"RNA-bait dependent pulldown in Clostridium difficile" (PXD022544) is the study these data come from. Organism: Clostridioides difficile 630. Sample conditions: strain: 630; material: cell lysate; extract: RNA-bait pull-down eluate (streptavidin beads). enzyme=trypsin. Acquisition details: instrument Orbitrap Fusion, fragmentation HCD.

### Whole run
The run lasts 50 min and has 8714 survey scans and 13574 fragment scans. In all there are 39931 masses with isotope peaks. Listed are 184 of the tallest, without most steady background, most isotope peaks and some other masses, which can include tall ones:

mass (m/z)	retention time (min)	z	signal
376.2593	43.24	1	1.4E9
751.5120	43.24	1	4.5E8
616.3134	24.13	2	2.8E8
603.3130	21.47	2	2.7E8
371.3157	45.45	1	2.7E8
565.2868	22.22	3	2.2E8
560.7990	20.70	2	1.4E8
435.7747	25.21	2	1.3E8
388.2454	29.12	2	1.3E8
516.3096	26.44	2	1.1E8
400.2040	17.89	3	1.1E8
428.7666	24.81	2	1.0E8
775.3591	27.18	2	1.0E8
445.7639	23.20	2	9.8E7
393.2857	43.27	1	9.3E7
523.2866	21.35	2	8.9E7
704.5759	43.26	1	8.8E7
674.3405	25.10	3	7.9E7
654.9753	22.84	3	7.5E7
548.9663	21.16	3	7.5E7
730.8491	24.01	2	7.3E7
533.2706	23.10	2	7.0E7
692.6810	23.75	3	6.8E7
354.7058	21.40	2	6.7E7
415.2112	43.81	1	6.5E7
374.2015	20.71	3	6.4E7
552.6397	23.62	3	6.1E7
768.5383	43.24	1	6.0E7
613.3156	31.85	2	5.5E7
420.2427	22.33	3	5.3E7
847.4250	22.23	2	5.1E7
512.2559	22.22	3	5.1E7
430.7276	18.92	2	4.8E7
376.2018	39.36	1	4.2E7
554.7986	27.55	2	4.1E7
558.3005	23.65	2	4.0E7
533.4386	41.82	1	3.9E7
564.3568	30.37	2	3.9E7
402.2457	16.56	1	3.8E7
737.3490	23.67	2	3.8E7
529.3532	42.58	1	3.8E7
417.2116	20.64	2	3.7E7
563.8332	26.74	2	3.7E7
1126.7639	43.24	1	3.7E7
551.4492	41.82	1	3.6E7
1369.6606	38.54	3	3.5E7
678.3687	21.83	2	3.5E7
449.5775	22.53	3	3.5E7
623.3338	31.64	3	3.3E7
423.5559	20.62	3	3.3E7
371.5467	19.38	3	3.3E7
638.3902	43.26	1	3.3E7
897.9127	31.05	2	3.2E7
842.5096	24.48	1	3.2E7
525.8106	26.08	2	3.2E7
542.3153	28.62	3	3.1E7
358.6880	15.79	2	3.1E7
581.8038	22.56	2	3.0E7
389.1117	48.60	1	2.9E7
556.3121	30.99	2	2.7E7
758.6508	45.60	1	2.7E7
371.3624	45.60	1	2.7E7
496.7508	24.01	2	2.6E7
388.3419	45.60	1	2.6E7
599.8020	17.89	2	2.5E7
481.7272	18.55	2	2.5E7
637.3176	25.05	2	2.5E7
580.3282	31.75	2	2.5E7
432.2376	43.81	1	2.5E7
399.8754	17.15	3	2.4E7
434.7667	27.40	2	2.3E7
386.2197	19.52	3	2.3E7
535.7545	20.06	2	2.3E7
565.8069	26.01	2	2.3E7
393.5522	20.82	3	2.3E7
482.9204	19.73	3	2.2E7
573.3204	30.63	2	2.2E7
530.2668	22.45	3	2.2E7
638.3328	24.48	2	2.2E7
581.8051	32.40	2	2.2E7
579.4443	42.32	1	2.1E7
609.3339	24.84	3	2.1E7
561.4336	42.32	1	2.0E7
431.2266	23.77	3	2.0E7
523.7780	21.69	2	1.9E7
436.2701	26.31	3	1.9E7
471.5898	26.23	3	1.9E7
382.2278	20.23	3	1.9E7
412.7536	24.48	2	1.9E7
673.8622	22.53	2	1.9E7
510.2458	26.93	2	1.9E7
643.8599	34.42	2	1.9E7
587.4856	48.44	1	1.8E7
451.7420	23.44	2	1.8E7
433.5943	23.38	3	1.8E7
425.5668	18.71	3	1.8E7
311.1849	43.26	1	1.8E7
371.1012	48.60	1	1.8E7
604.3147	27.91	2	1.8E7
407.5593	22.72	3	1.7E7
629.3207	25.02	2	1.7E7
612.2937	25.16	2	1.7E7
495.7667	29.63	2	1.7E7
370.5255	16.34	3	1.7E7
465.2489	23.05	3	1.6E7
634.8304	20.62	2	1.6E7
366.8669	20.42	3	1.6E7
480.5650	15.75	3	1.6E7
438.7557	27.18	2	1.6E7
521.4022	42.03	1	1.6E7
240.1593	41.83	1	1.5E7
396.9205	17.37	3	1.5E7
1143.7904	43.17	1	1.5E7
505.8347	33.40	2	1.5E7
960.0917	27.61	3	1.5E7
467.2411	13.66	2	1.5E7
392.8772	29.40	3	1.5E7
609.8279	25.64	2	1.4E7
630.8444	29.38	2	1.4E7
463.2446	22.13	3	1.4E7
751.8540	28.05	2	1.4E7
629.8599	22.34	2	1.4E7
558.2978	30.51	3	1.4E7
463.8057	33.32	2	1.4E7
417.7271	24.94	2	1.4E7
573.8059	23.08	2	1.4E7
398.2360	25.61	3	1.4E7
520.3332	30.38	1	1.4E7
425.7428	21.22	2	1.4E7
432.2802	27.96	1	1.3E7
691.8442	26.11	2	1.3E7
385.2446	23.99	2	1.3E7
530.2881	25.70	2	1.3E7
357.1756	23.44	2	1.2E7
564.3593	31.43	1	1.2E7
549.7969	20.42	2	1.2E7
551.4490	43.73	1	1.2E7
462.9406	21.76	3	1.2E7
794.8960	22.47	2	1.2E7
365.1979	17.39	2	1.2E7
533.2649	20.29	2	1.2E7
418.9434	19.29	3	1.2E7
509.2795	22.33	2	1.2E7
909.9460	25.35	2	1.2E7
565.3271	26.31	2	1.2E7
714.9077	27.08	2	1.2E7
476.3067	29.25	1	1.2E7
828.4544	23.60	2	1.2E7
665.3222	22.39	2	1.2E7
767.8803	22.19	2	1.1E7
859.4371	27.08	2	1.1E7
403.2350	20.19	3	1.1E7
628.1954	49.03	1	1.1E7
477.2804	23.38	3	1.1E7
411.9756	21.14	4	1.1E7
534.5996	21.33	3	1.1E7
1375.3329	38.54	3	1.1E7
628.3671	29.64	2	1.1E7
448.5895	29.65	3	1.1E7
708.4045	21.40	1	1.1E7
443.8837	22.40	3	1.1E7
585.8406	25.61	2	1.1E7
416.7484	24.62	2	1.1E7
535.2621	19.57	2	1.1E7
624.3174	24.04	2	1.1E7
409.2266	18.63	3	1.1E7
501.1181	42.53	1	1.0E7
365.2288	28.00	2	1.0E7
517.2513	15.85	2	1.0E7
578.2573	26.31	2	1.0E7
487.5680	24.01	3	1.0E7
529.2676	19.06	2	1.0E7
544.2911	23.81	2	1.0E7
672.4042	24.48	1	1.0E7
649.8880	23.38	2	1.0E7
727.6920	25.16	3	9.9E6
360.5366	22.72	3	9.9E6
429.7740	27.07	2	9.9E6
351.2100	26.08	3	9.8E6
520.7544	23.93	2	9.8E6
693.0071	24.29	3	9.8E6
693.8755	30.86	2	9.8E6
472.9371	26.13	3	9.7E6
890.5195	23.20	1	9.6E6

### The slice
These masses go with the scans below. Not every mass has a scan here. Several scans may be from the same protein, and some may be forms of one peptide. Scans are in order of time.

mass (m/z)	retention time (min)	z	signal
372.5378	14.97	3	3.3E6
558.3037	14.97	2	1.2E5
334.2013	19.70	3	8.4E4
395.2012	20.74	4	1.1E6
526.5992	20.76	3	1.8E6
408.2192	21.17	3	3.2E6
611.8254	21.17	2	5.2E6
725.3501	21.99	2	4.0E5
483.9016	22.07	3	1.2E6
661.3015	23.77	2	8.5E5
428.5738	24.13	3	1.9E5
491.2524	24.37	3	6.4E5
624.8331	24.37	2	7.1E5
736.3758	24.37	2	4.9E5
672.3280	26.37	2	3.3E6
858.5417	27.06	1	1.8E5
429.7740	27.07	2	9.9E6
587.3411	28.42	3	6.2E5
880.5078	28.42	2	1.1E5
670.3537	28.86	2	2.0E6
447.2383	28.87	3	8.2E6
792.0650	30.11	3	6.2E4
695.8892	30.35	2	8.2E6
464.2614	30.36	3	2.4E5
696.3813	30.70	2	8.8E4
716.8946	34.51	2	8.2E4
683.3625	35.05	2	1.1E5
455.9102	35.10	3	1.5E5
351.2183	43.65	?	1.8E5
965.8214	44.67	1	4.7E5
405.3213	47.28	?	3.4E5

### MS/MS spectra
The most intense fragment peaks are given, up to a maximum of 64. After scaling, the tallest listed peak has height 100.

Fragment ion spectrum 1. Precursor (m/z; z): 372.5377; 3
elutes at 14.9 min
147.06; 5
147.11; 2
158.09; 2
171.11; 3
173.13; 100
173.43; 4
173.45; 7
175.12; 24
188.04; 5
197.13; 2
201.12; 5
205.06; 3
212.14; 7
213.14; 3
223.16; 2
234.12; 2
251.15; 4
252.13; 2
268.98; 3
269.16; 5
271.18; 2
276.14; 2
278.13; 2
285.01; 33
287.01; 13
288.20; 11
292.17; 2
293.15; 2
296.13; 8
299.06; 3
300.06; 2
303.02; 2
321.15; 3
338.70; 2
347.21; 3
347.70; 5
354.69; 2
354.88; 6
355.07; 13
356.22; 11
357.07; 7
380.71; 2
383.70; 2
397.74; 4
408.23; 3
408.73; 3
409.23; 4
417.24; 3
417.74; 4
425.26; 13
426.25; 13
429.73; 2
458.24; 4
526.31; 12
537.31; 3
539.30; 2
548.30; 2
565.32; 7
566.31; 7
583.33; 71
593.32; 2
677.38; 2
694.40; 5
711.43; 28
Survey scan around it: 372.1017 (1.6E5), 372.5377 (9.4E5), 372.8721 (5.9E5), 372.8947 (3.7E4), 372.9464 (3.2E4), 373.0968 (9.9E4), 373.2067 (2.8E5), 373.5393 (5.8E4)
Best candidate: SLGM[Oxidation]KGTHIR (confident)
Source protein: Global transcriptional regulator CodY (codY, Q18BE1)
Labelled peaks: 158.09: y1-NH3 | 171.11: internal LG | 173.13: a2 | 175.12: y1 | 201.12: b2 | 205.06: internal GM[Oxidation] | 213.14: y3(2+) | 223.16: internal HI-CO | 251.15: internal HI | 271.18: y2-NH3 | 276.14: internal M[Oxidation]K | 278.13: internal GTH-H2O | 288.20: y2 | 292.17: y5(2+) | 296.13: internal GTH | 347.21: y6-H2O(2+) | 347.70: y6-NH3(2+) | 356.22: y6(2+) | 397.74: y7-CH4SO(2+) | 408.23: y3-NH3 | 425.26: y3 | 426.25: y8-CH4SO(2+) | 429.73: y7(2+) | 458.24: y8(2+) | 526.31: y4 | 565.32: y5-H2O | 566.31: y5-NH3 | 583.33: y5 | 694.40: y6-NH3 | 711.43: y6

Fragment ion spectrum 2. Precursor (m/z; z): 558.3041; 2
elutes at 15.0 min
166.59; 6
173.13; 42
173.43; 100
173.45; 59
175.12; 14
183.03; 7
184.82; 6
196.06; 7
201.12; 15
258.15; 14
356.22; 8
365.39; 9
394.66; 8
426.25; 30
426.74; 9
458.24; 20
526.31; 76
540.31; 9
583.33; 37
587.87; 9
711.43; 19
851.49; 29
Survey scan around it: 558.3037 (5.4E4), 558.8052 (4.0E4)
The same neutral mass as scan 1, in a different charge state and at about the same time. The peaks in common include scan 1's b2, y1, y4, y5, y6, y6(2+) and y8(2+).
Best candidate: SLGM[Oxidation]KGTHIR (confident)
Source protein: Global transcriptional regulator CodY (codY, Q18BE1)
Labelled peaks: 173.13: a2 | 175.12: y1 | 201.12: b2 | 258.15: b3 | 356.22: y6(2+) | 426.25: y8-CH4SO(2+) | 458.24: y8(2+) | 526.31: y4 | 583.33: y5 | 711.43: y6 | 851.49: y8-CH4SO

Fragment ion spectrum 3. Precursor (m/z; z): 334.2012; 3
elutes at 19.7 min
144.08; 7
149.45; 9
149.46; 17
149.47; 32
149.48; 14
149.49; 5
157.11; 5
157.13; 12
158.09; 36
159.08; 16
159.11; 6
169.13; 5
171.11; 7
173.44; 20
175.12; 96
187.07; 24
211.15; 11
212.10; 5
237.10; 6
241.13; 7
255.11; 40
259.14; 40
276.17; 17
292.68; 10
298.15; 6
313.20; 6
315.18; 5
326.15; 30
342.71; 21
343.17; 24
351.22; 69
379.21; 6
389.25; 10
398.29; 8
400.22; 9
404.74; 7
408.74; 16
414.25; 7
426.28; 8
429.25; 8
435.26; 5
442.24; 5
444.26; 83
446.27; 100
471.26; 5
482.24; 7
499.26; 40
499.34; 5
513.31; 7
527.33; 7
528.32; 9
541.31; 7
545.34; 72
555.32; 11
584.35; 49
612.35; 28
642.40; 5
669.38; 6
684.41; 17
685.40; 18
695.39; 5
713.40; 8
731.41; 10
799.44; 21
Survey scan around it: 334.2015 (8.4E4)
Best candidate: IADRVGITR (confident)
Source protein: Global transcriptional regulator CodY (codY, Q18BE1)
Labelled peaks: 157.11: y1-H2O | 157.13: a2 | 158.09: y1-NH3 | 159.08: internal AD-CO | 171.11: internal GI | 175.12: y1 | 187.07: internal AD | 259.14: y2-NH3 | 276.17: y2 | 313.20: internal RVG | 342.71: y6-NH3(2+) | 343.17: internal ADR | 351.22: y6(2+) | 389.25: y3 | 400.22: y7-NH3(2+) | 404.74: b8-H2O(2+) | 408.74: y7(2+) | 426.28: internal RVGI | 429.25: y4-NH3 | 435.26: y8-H2O(2+) | 442.24: internal ADRV | 444.26: y8(2+) | 446.27: y4 | 527.33: y5-H2O | 528.32: y5-NH3 | 545.34: y5 | 555.32: b5 | 584.35: a6 | 612.35: b6 | 684.41: y6-NH3 | 799.44: y7-NH3

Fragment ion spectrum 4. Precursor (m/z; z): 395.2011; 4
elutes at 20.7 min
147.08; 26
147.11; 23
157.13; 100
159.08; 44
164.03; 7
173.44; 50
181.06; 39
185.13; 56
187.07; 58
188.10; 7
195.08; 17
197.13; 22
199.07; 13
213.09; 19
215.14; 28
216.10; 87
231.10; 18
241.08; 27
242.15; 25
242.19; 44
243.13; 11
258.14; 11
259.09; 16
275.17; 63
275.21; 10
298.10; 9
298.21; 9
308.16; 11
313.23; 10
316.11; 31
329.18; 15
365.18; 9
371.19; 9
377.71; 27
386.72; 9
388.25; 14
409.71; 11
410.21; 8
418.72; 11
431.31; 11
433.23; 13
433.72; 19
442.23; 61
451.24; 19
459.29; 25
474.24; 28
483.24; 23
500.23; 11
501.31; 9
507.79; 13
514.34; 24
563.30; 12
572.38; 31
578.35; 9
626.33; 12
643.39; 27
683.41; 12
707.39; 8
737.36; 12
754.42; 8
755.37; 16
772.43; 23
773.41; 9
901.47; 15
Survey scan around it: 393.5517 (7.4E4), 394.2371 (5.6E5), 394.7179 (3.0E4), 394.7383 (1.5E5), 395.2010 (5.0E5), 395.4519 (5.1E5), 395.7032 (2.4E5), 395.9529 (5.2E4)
Best candidate: AIGEELEEEM[Oxidation]RKK (confident)
Source protein: Global transcriptional regulator CodY (codY, Q18BE1)
Labelled peaks: 147.11: y1 | 157.13: a2 | 185.13: b2 | 242.15: b3 | 275.21: y2 | 298.10: internal GEE-H2O | 316.11: internal GEE | 371.19: b4 | 386.72: y6-CH4SO(2+) | 409.71: y6-H2O(2+) | 410.21: y6-NH3(2+) | 418.72: y6(2+) | 431.31: y3 | 451.24: y7-CH4SO(2+) | 474.24: y7-H2O(2+) | 483.24: y7(2+) | 500.23: b5 | 514.34: y4-CH4SO | 578.35: y4 | 643.39: y5-CH4SO | 707.39: y5 | 772.43: y6-CH4SO | 901.47: y7-CH4SO

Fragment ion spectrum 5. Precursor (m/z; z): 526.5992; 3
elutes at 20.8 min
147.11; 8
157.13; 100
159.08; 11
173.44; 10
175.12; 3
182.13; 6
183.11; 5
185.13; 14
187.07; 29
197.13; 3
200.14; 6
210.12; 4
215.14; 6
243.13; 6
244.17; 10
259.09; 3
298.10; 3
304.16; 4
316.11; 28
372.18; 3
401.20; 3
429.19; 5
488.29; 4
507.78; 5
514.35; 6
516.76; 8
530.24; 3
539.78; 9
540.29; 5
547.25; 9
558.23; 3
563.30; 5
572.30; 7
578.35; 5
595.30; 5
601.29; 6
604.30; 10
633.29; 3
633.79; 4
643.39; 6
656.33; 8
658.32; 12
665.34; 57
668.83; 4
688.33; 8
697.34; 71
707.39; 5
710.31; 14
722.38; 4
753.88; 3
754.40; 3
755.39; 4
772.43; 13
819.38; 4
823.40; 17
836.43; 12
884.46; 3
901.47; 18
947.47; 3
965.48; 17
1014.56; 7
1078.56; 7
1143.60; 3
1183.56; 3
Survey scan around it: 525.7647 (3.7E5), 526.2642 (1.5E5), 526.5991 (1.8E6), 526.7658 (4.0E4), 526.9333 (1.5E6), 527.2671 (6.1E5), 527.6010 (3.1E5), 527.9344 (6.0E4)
Same neutral mass as scan 4, in a different charge state and at about the same time. The peaks in common include scan 4's b2, y1, y4 and y5.
Best candidate: AIGEELEEEM[Oxidation]RKK (confident)
Source protein: Global transcriptional regulator CodY (codY, Q18BE1)
Labelled peaks: 147.11: y1 | 157.13: a2 | 159.08: internal GE-CO | 185.13: b2 | 187.07: internal GE | 215.14: internal EL-CO | 243.13: internal EL | 259.09: internal EE | 298.10: internal GEE-H2O | 316.11: internal GEE | 372.18: internal EEL | 507.78: y8-CH4SO(2+) | 514.35: y4-CH4SO | 539.78: y8(2+) | 572.30: y9-CH4SO(2+) | 578.35: y4 | 604.30: y9(2+) | 643.39: y5-CH4SO | 665.34: y11-CH4SO(2+) | 668.83: y10(2+) | 688.33: y11-H2O(2+) | 697.34: y11(2+) | 707.39: y5 | 753.88: y12(2+) | 772.43: y6-CH4SO | 836.43: y6 | 901.47: y7-CH4SO | 947.47: y7-H2O | 965.48: y7 | 1014.56: y8-CH4SO | 1078.56: y8 | 1143.60: y9-CH4SO

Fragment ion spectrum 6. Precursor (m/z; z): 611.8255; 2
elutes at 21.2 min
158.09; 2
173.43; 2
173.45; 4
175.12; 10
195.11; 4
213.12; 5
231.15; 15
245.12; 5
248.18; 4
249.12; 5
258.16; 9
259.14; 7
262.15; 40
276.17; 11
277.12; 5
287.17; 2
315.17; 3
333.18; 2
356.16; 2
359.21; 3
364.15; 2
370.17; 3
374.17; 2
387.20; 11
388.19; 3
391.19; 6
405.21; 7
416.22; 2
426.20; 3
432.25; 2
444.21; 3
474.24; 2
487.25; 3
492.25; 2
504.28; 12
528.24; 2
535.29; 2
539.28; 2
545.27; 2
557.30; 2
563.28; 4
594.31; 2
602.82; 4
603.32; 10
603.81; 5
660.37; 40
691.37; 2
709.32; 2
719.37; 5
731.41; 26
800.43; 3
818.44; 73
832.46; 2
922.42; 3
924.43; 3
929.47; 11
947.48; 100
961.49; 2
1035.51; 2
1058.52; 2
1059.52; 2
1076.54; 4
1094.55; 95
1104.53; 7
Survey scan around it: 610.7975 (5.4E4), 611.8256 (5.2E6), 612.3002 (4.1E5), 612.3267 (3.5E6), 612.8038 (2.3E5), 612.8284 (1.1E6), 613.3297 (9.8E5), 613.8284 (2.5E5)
Best candidate: KFESAGVIESR (confident)
Source protein: Global transcriptional regulator CodY (codY, Q18BE1)
Labelled peaks: 158.09: y1-NH3 | 175.12: y1 | 245.12: y2-NH3 | 248.18: a2 | 249.12: internal FE-CO | 258.16: b2-H2O | 259.14: b2-NH3 | 262.15: y2 | 276.17: b2 | 277.12: internal FE | 315.17: internal SAGV | 364.15: internal FES | 374.17: y3-NH3 | 387.20: b3-H2O | 391.19: y3 | 405.21: b3 | 487.25: y4-NH3 | 492.25: b4 | 504.28: y4 | 535.29: a5 | 545.27: b5-H2O | 563.28: b5 | 602.82: p-H2O(2+) | 660.37: y6 | 719.37: b7 | 731.41: y7 | 800.43: y8-H2O | 818.44: y8 | 832.46: b8 | 929.47: y9-H2O | 947.48: y9 | 961.49: b9 | 1076.54: y10-H2O | 1094.55: y10

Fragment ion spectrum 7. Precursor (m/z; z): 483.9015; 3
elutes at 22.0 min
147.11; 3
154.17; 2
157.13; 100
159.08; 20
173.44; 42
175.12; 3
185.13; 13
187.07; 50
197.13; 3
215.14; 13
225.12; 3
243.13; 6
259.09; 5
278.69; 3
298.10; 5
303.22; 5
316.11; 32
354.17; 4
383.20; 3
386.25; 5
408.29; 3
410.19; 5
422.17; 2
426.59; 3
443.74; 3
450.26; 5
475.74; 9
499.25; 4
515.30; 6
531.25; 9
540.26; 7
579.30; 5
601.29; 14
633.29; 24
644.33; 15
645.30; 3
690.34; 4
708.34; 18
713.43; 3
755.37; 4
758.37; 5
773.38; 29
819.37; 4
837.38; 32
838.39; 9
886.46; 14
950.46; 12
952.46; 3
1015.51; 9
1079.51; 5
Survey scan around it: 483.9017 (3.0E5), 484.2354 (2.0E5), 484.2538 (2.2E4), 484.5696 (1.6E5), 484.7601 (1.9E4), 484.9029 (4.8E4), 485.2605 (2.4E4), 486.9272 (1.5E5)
Against scan 4, this peptide measures about 128.09 Da lighter. Recurring here: that scan's b2 and y1. Shifted by that mass: scan 4's y3 to 303.22 (y2 here), y4 to 450.26 (y3 here), y5 to 579.30 (y4 here).
Best candidate: AIGEELEEEM[Oxidation]RK (confident)
Source protein: Global transcriptional regulator CodY (codY, Q18BE1)
Labelled peaks: 147.11: y1 | 157.13: a2 | 159.08: internal GE-CO | 185.13: b2 | 187.07: internal GE | 215.14: internal EL-CO | 225.12: internal EL-H2O | 243.13: internal EL | 259.09: internal EE | 298.10: internal GEE-H2O | 303.22: y2 | 316.11: internal GEE | 386.25: y3-CH4SO | 410.19: y6-H2O(2+) | 443.74: y7-CH4SO(2+) | 450.26: y3 | 475.74: y7(2+) | 515.30: y4-CH4SO | 531.25: y8-H2O(2+) | 540.26: y8(2+) | 579.30: y4 | 601.29: y10-CH4SO(2+) | 633.29: y10(2+) | 708.34: y5 | 773.38: y6-CH4SO | 819.37: y6-H2O | 837.38: y6 | 886.46: y7-CH4SO | 950.46: y7 | 1015.51: y8-CH4SO | 1079.51: y8

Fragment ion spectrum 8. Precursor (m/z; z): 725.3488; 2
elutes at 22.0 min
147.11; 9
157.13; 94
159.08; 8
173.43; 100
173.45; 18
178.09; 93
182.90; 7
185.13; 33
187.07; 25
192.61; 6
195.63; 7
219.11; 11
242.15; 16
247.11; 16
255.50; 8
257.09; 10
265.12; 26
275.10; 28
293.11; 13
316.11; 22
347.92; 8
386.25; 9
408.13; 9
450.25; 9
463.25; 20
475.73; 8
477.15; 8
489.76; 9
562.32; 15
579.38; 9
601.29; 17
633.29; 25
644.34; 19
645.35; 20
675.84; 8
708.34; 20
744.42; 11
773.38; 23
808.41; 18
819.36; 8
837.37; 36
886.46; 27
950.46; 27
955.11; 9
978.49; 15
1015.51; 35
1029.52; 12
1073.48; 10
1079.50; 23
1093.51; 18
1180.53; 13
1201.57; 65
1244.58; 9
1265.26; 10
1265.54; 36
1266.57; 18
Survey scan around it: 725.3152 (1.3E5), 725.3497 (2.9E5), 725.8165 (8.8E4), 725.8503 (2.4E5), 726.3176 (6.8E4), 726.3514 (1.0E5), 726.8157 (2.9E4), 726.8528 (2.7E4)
Same neutral mass as scan 7, at another charge and at about the same time. The peaks in common include scan 7's y1, y3, y5, y6, y7, y7(2+), y8 and y10(2+).
Best candidate: AIGEELEEEM[Oxidation]RK (confident)
Source protein: Global transcriptional regulator CodY (codY, Q18BE1)
Labelled peaks: 147.11: y1 | 157.13: a2 | 185.13: b2 | 242.15: b3 | 316.11: internal GEE | 450.25: y3 | 475.73: y7(2+) | 601.29: y10-CH4SO(2+) | 633.29: y10(2+) | 644.34: y5-CH4SO | 708.34: y5 | 819.36: y6-H2O | 837.37: y6 | 886.46: y7-CH4SO | 950.46: y7 | 1015.51: y8-CH4SO | 1079.50: y8 | 1201.57: y10-CH4SO | 1265.54: y10

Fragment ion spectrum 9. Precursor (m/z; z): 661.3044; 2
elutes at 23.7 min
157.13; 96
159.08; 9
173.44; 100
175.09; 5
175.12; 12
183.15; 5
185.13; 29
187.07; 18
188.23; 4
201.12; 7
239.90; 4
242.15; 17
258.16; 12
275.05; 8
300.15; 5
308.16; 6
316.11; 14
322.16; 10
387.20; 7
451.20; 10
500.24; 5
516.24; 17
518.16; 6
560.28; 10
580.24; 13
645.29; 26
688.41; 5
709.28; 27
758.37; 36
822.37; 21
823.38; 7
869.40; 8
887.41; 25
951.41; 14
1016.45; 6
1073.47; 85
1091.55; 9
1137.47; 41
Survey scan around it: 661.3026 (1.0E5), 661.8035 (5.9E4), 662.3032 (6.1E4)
Compared with scan 7, the neutral mass is about 128.09 Da lighter. Shared peaks include scan 7's b2. Shifted by that mass: scan 7's y4 to 451.20 (y3 here), y5 to 580.24 (y4 here), y6 to 709.28 (y5 here), y7 to 822.37 (y6 here), y8 to 951.41 (y7 here).
Best candidate: AIGEELEEEM[Oxidation]R (fairly confident)
Source protein: Global transcriptional regulator CodY (codY, Q18BE1)
Labelled peaks: 157.13: a2 | 175.12: y1 | 185.13: b2 | 242.15: b3 | 258.16: y2-CH4SO | 300.15: internal IGE | 316.11: internal GEE | 322.16: y2 | 387.20: y3-CH4SO | 451.20: y3 | 500.24: b5 | 516.24: y4-CH4SO | 580.24: y4 | 645.29: y5-CH4SO | 709.28: y5 | 758.37: y6-CH4SO | 822.37: y6 | 887.41: y7-CH4SO | 951.41: y7 | 1016.45: y8-CH4SO | 1073.47: y9-CH4SO | 1137.47: y9

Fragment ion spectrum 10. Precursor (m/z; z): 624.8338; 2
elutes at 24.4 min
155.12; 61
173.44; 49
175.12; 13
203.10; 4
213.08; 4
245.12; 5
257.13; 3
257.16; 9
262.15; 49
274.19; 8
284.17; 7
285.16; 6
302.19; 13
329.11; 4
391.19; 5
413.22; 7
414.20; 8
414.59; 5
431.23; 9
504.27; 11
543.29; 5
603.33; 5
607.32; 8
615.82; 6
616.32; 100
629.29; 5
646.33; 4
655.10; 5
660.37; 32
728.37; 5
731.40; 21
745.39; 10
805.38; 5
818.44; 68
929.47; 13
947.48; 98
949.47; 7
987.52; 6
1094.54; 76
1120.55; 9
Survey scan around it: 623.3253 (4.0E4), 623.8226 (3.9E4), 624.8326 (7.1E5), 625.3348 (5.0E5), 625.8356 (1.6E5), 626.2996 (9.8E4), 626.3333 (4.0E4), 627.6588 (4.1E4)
Against scan 6, this peptide measures about 26.02 Da heavier. Shared peaks include that scan's y2, y3, y4, y6, y7, y8, y9 and y10. Moved by the same mass: that scan's b2 to 302.19, b3 to 431.23, b7 to 745.39, b9 to 987.52.
Best candidate: [Delta:H(2)C(2)]-KFESAGVIESR (fairly confident)
Source protein: Global transcriptional regulator CodY (codY, Q18BE1)
Labelled peaks: 155.12: b1 | 175.12: y1 | 245.12: y2-NH3 | 262.15: y2 | 274.19: a2 | 284.17: b2-H2O | 285.16: b2-NH3 | 302.19: b2 | 391.19: y3 | 413.22: b3-H2O | 414.20: b3-NH3 | 431.23: b3 | 504.27: y4 | 615.82: p-H2O(2+) | 616.32: p-NH3(2+) | 629.29: b6-NH3 | 646.33: b6 | 660.37: y6 | 728.37: b7-NH3 | 731.40: y7 | 745.39: b7 | 818.44: y8 | 929.47: y9-H2O | 947.48: y9 | 987.52: b9 | 1094.54: y10

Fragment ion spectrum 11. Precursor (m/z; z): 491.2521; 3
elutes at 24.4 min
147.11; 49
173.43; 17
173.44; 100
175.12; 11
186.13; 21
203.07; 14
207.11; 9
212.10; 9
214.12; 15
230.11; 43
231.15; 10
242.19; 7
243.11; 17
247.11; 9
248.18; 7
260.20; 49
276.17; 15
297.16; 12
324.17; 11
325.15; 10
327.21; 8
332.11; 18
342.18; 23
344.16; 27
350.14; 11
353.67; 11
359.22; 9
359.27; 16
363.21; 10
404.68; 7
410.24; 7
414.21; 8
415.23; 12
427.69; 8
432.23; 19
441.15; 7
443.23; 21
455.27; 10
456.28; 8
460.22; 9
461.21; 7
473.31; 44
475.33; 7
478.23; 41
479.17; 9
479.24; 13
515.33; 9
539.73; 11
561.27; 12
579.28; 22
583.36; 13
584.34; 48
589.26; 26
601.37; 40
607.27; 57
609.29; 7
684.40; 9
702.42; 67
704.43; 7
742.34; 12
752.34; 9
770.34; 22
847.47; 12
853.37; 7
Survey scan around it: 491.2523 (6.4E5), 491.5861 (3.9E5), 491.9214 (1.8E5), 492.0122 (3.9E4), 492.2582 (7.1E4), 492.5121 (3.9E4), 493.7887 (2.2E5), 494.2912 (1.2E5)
Best candidate: KFSDEYTQNVLK (confident)
Source protein: Global transcriptional regulator CodY (codY, Q18BE1)
Labelled peaks: 147.11: y1 | 186.13: internal NV-CO | 203.07: internal SD | 212.10: internal TQ-H2O | 214.12: internal NV | 230.11: internal TQ | 242.19: y2-H2O | 243.11: internal QN | 248.18: a2 | 260.20: y2 | 276.17: b2 | 342.18: internal QNV | 344.16: internal TQN | 350.14: internal FSD | 359.27: y3 | 363.21: b3 | 427.69: b7-NH3(2+) | 443.23: internal TQNV | 455.27: internal QNVL | 456.28: y4-NH3 | 460.22: b4-H2O | 461.21: b4-NH3 | 473.31: y4 | 478.23: b4 | 584.34: y5-NH3 | 589.26: b5-H2O | 601.37: y5 | 607.27: b5 | 684.40: y6-H2O | 702.42: y6 | 742.34: a6 | 752.34: b6-H2O | 770.34: b6 | 847.47: y7-H2O | 853.37: b7-H2O

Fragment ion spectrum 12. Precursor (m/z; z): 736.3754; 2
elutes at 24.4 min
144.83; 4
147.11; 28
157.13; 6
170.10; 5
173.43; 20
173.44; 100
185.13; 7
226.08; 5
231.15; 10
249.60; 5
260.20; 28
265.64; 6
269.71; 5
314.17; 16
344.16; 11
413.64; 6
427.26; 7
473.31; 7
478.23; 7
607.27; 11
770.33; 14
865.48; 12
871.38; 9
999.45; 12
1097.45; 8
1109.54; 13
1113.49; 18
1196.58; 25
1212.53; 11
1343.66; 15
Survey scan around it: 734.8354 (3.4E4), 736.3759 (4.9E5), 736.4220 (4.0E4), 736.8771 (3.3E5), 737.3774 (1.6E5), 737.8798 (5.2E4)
Same neutral mass as scan 11, in a different charge state and at about the same time. Shared peaks include that scan's b4, b5, b6, y1, y2 and y4.
Best candidate: KFSDEYTQNVLK (confident)
Source protein: Global transcriptional regulator CodY (codY, Q18BE1)
Labelled peaks: 147.11: y1 | 260.20: y2 | 344.16: internal TQN | 473.31: y4 | 478.23: b4 | 607.27: b5 | 770.33: b6 | 865.48: y7 | 871.38: b7 | 999.45: b8 | 1109.54: y9 | 1113.49: b9 | 1196.58: y10 | 1343.66: y11

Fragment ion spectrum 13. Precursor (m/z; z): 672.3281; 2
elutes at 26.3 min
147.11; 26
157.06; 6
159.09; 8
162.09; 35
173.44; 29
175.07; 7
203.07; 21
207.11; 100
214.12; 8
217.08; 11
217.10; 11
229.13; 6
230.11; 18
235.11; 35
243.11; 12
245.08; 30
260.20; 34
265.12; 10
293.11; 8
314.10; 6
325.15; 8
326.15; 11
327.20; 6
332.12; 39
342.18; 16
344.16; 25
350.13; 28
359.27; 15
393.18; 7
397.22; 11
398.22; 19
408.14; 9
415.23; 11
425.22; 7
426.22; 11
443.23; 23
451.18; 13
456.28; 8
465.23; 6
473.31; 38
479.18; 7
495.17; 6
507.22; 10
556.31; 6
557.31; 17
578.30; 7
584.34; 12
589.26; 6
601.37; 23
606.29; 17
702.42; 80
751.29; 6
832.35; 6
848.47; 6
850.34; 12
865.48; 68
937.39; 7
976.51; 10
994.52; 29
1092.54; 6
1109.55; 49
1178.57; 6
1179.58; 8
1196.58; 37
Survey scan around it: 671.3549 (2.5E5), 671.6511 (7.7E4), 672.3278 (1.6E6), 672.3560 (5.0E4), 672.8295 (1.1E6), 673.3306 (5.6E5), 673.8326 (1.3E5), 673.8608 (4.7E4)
Relative to scan 11, this peptide measures about 128.09 Da lighter. Shared peaks include scan 11's y1, y2, y3, y4, y5 and y6. Moved by the same mass: that scan's b3 to 235.11 (b2 here), b4 to 350.13 (b3 here), b5 to 479.18 (b4 here).
Best candidate: FSDEYTQNVLK (confident)
Source protein: Global transcriptional regulator CodY (codY, Q18BE1)
Labelled peaks: 147.11: y1 | 175.07: internal SD-CO | 203.07: internal SD | 207.11: a2 | 214.12: internal NV | 217.08: internal DE-CO | 217.10: b2-H2O | 230.11: internal TQ | 235.11: b2 | 243.11: internal QN | 245.08: internal DE | 260.20: y2 | 265.12: internal YT | 293.11: internal EY | 326.15: internal TQN-H2O | 327.20: internal NVL | 342.18: internal QNV | 344.16: internal TQN | 350.13: b3 | 359.27: y3 | 393.18: internal YTQ | 408.14: internal DEY | 443.23: internal TQNV | 451.18: a4 | 456.28: y4-NH3 | 473.31: y4 | 479.18: b4 | 495.17: internal SDEY | 507.22: internal YTQN | 584.34: y5-NH3 | 601.37: y5 | 702.42: y6 | 865.48: y7 | 976.51: y8-H2O | 994.52: y8 | 1109.55: y9 | 1178.57: y10-H2O | 1179.58: y10-H2O 13C | 1196.58: y10

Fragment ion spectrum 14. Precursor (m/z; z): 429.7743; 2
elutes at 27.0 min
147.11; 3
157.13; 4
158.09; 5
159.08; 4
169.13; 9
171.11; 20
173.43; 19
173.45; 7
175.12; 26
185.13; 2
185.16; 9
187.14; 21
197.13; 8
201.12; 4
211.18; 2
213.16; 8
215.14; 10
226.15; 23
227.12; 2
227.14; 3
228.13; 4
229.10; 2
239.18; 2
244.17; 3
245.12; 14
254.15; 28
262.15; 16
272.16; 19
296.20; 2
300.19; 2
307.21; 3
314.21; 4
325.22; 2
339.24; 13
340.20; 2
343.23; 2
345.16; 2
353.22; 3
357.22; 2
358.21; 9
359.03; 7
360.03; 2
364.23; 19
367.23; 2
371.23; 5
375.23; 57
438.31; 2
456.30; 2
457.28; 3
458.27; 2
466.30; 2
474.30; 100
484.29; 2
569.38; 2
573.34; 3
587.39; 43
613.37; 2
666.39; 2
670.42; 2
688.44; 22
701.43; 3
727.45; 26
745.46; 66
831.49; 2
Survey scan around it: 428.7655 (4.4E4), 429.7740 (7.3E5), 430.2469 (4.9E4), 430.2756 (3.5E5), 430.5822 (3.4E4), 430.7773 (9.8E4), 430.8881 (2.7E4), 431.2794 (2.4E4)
Best candidate: LGTLVLSR (confident)
Source protein: Global transcriptional regulator CodY (codY, Q18BE1)
Labelled peaks: 158.09: y1-NH3 | 159.08: internal GT | 171.11: b2 | 175.12: y1 | 185.16: internal LV-CO | 187.14: internal TL-CO | 197.13: internal TL-H2O | 201.12: internal LS | 213.16: internal LV | 215.14: internal TL | 244.17: a3 | 245.12: y2-NH3 | 254.15: b3-H2O | 262.15: y2 | 272.16: b3 | 296.20: internal TLV-H2O | 300.19: internal VLS | 314.21: internal TLV | 357.22: y3-H2O | 358.21: y3-NH3 | 364.23: y7-H2O(2+) | 367.23: b4-H2O | 371.23: internal GTLV | 375.23: y3 | 456.30: y4-H2O | 466.30: b5-H2O | 474.30: y4 | 569.38: y5-H2O | 587.39: y5 | 688.44: y6 | 727.45: y7-H2O | 745.46: y7

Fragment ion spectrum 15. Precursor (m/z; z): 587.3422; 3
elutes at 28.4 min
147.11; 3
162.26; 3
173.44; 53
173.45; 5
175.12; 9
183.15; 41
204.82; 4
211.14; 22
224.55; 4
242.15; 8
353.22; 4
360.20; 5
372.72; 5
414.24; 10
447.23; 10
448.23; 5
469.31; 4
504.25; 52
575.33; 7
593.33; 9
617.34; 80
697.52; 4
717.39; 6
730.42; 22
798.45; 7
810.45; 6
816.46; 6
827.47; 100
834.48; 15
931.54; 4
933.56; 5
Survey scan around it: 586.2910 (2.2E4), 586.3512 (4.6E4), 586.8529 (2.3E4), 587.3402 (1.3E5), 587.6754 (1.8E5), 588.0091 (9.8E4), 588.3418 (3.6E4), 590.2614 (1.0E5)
Best candidate: LQKYTTVVPILGSGQR (confident)
Source protein: Global transcriptional regulator CodY (codY, Q18BE1)
Labelled peaks: 175.12: y1 | 183.15: internal PI-CO | 211.14: internal PI | 242.15: b2 | 353.22: b3-NH3 | 360.20: y3 | 414.24: y8(2+) | 447.23: y4 | 504.25: y5 | 617.34: y6 | 717.39: b6-H2O | 730.42: y7 | 810.45: y8-NH3 | 816.46: b7-H2O | 827.47: y8 | 834.48: b7

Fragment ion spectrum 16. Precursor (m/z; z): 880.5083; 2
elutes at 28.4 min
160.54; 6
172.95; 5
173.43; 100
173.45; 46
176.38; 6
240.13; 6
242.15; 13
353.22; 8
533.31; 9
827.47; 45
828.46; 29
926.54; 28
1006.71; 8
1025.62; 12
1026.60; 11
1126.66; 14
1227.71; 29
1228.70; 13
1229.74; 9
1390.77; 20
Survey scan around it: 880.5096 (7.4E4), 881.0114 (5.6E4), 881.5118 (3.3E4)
Best candidate: LQKYTTVVPILGSGQR (fairly confident)
Source protein: Global transcriptional regulator CodY (codY, Q18BE1)
Labelled peaks: 242.15: b2 | 353.22: b3-NH3 | 533.31: b4 | 827.47: y8 | 926.54: y9 | 1025.62: y10 | 1126.66: y11 | 1227.71: y12 | 1390.77: y13

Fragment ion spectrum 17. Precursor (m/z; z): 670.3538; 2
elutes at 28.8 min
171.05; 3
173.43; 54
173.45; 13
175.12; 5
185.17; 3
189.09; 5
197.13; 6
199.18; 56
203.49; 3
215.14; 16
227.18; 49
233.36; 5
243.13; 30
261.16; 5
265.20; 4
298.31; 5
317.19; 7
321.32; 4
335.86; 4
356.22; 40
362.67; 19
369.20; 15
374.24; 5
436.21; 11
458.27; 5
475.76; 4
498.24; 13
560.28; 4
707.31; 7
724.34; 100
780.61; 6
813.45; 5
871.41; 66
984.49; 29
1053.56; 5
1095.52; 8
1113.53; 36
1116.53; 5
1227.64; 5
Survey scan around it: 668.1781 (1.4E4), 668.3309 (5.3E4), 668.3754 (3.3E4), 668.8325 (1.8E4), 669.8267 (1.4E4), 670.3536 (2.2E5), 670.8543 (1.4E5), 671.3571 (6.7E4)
Best candidate: ILEIFPEEHGR (confident)
Source protein: Global transcriptional regulator CodY (codY, Q18BE1)
Labelled peaks: 175.12: y1 | 199.18: a2 | 215.14: internal LE-CO | 227.18: b2 | 243.13: internal LE | 261.16: internal IF | 356.22: b3 | 362.67: y6(2+) | 369.20: y3 | 436.21: y7(2+) | 498.24: y4 | 707.31: y6-NH3 | 724.34: y6 | 871.41: y7 | 984.49: y8 | 1095.52: y9-H2O | 1113.53: y9

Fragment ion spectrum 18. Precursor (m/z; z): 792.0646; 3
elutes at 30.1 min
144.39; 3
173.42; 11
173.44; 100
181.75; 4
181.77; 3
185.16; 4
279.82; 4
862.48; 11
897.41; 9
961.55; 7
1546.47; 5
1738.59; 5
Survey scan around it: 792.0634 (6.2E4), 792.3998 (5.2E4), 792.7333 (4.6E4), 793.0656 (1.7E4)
Best candidate: VLGLHLNDVQDSSVIEDEYTK (tentative)
Source protein: Global transcriptional regulator CodY (codY, Q18BE1), if the peptide is right
Labelled peaks: 185.16: a2 | 862.48: b8 | 897.41: y7 | 961.55: b9

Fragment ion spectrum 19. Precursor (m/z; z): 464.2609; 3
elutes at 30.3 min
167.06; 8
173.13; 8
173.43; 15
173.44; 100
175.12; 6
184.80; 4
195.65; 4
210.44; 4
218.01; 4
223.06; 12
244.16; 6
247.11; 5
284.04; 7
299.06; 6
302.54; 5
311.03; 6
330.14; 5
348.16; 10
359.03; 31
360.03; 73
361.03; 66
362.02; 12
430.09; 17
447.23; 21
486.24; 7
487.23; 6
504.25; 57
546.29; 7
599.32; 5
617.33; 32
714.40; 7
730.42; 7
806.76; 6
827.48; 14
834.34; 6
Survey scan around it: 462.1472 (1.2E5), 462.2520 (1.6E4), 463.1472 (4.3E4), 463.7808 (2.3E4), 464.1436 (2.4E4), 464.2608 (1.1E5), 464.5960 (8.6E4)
Relative to scan 15, the neutral mass is about 369.24 Da lighter. Recurring here: scan 15's y1, y4, y5, y6, y7 and y8.
Best candidate: YTTVVPILGSGQR (confident)
Source protein: Global transcriptional regulator CodY (codY, Q18BE1)
Labelled peaks: 175.12: y1 | 247.11: b2-H2O | 330.14: internal GSGQ | 348.16: b3-H2O | 447.23: y4 | 486.24: y5-H2O | 504.25: y5 | 546.29: b5-H2O | 599.32: y6-H2O | 617.33: y6 | 730.42: y7 | 827.48: y8

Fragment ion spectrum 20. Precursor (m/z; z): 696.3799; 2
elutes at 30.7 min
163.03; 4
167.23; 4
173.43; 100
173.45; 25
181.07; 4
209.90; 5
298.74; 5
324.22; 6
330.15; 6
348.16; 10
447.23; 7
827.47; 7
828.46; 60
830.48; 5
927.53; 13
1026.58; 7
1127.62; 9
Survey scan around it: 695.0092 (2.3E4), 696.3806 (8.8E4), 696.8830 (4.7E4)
Best candidate: YTTVVPILGSGQ[Deamidated]R (leaning)
Source protein: Global transcriptional regulator CodY (codY, Q18BE1), if the peptide is right
Labelled peaks: 348.16: b3-H2O | 447.23: b4-H2O | 828.46: y8 | 927.53: y9 | 1026.58: y10 | 1127.62: y11

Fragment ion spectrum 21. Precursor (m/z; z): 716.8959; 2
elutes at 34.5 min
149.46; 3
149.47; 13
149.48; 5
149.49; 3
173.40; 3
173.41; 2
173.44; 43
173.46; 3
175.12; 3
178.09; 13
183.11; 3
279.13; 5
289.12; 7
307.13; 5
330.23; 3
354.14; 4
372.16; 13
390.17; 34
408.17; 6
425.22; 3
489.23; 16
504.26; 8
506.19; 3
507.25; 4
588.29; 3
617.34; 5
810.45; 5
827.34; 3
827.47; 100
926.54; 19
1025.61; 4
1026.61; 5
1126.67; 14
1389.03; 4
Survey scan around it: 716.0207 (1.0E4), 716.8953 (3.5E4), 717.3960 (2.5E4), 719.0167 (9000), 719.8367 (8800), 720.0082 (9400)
Relative to scan 19, the neutral mass is about 42.02 Da heavier. Shared peaks include scan 19's y1, y5, y6 and y8.
Best candidate: [Acetyl]-YTTVVPILGSGQR (fairly confident)
Source protein: Global transcriptional regulator CodY (codY, Q18BE1)
Labelled peaks: 175.12: y1 | 178.09: a1 | 279.13: a2 | 289.12: b2-H2O | 307.13: b2 | 390.17: b3-H2O | 408.17: b3 | 489.23: b4-H2O | 504.26: y5 | 507.25: b4 | 617.34: y6 | 810.45: y8-NH3 | 827.47: y8 | 926.54: y9 | 1025.61: y10 | 1126.67: y11

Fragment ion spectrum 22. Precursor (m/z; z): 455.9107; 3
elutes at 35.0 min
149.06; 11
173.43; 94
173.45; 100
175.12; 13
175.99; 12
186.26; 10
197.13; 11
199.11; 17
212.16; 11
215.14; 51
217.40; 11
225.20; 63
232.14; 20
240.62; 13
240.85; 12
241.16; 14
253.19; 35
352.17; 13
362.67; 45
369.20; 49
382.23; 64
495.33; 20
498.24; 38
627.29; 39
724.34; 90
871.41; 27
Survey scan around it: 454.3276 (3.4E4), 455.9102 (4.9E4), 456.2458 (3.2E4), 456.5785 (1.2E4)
Compared with scan 17, the neutral mass is about 26.02 Da heavier. Recurring here: scan 17's y1, y3, y4, y6, y6(2+) and y7. Shifted by that mass: scan 17's b2 to 253.19, b3 to 382.23.
Best candidate: [Delta:H(2)C(2)]-ILEIFPEEHGR (fairly confident)
Source protein: Global transcriptional regulator CodY (codY, Q18BE1)
Labelled peaks: 175.12: y1 | 225.20: a2 | 232.14: y2 | 240.62: y4-H2O(2+) | 253.19: b2 | 352.17: y3-NH3 | 362.67: y6(2+) | 369.20: y3 | 382.23: b3 | 495.33: b4 | 498.24: y4 | 627.29: y5 | 724.34: y6 | 871.41: y7

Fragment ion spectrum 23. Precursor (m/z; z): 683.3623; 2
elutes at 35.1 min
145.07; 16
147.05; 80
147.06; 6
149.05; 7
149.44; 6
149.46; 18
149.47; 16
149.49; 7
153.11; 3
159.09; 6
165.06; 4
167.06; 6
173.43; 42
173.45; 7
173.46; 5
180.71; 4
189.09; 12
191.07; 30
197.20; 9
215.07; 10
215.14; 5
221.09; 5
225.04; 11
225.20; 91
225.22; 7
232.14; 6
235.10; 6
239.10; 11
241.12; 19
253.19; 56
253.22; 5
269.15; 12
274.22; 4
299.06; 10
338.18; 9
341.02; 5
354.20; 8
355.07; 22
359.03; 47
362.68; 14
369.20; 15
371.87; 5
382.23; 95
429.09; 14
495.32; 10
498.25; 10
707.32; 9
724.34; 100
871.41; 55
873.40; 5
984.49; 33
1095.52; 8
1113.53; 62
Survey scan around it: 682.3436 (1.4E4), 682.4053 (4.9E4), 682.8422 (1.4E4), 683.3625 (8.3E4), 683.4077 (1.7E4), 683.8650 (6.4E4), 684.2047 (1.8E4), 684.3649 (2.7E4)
The same neutral mass as scan 22, at another charge and at about the same time. The peaks in common include scan 22's b3, b4, y2, y3, y4, y6, y6(2+) and y7.
Best candidate: [Delta:H(2)C(2)]-ILEIFPEEHGR (leaning)
Source protein: Global transcriptional regulator CodY (codY, Q18BE1), if the peptide is right
Labelled peaks: 225.20: a2 | 232.14: y2 | 253.19: b2 | 362.68: y6(2+) | 369.20: y3 | 382.23: b3 | 495.32: b4 | 498.25: y4 | 707.32: y6-NH3 | 724.34: y6 | 871.41: y7 | 984.49: y8 | 1095.52: y9-H2O | 1113.53: y9

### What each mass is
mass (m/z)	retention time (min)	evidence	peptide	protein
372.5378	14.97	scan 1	SLGM[Oxidation]KGTHIR	codY
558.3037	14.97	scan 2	SLGM[Oxidation]KGTHIR	codY
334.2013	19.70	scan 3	IADRVGITR	codY
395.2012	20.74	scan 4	AIGEELEEEM[Oxidation]RKK	codY
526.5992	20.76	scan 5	AIGEELEEEM[Oxidation]RKK	codY
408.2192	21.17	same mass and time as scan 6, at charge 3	KFESAGVIESR	codY
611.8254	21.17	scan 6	KFESAGVIESR	codY
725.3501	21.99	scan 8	AIGEELEEEM[Oxidation]RK	codY
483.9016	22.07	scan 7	AIGEELEEEM[Oxidation]RK	codY
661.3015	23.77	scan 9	AIGEELEEEM[Oxidation]R	codY
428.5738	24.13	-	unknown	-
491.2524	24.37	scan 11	KFSDEYTQNVLK	codY
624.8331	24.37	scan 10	[Delta:H(2)C(2)]-KFESAGVIESR	codY
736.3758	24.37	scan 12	KFSDEYTQNVLK	codY
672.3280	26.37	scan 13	FSDEYTQNVLK	codY
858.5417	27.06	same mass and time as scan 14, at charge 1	LGTLVLSR	codY
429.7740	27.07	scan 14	LGTLVLSR	codY
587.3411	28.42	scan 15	LQKYTTVVPILGSGQR	codY
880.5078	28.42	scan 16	LQKYTTVVPILGSGQR	codY
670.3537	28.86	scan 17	ILEIFPEEHGR	codY
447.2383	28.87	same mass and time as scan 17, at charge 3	ILEIFPEEHGR	codY
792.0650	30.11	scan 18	VLGLHLNDVQDSSVIEDEYTK (uncertain)	codY, if the peptide is right
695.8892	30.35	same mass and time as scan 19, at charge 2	YTTVVPILGSGQR	codY
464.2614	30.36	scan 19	YTTVVPILGSGQR	codY
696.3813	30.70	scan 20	YTTVVPILGSGQ[Deamidated]R (uncertain)	codY, if the peptide is right
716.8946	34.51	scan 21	[Acetyl]-YTTVVPILGSGQR	codY
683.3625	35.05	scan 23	[Delta:H(2)C(2)]-ILEIFPEEHGR (uncertain)	codY, if the peptide is right
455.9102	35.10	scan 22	[Delta:H(2)C(2)]-ILEIFPEEHGR	codY
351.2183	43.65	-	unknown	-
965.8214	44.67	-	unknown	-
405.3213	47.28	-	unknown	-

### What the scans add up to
- Scans 1, 2, 3, 4, 5, 6, 7, 8, 9, 10, 11, 12, 13, 14, 15, 16, 17, 19, 21 and 22: 12 peptides of Global transcriptional regulator CodY (codY, Q18BE1). These scans cover residues 73-84, 97-131, 158-170, 207-215 and 224-244 of its 261 residues. Scans 18, 20 and 23 may belong here too.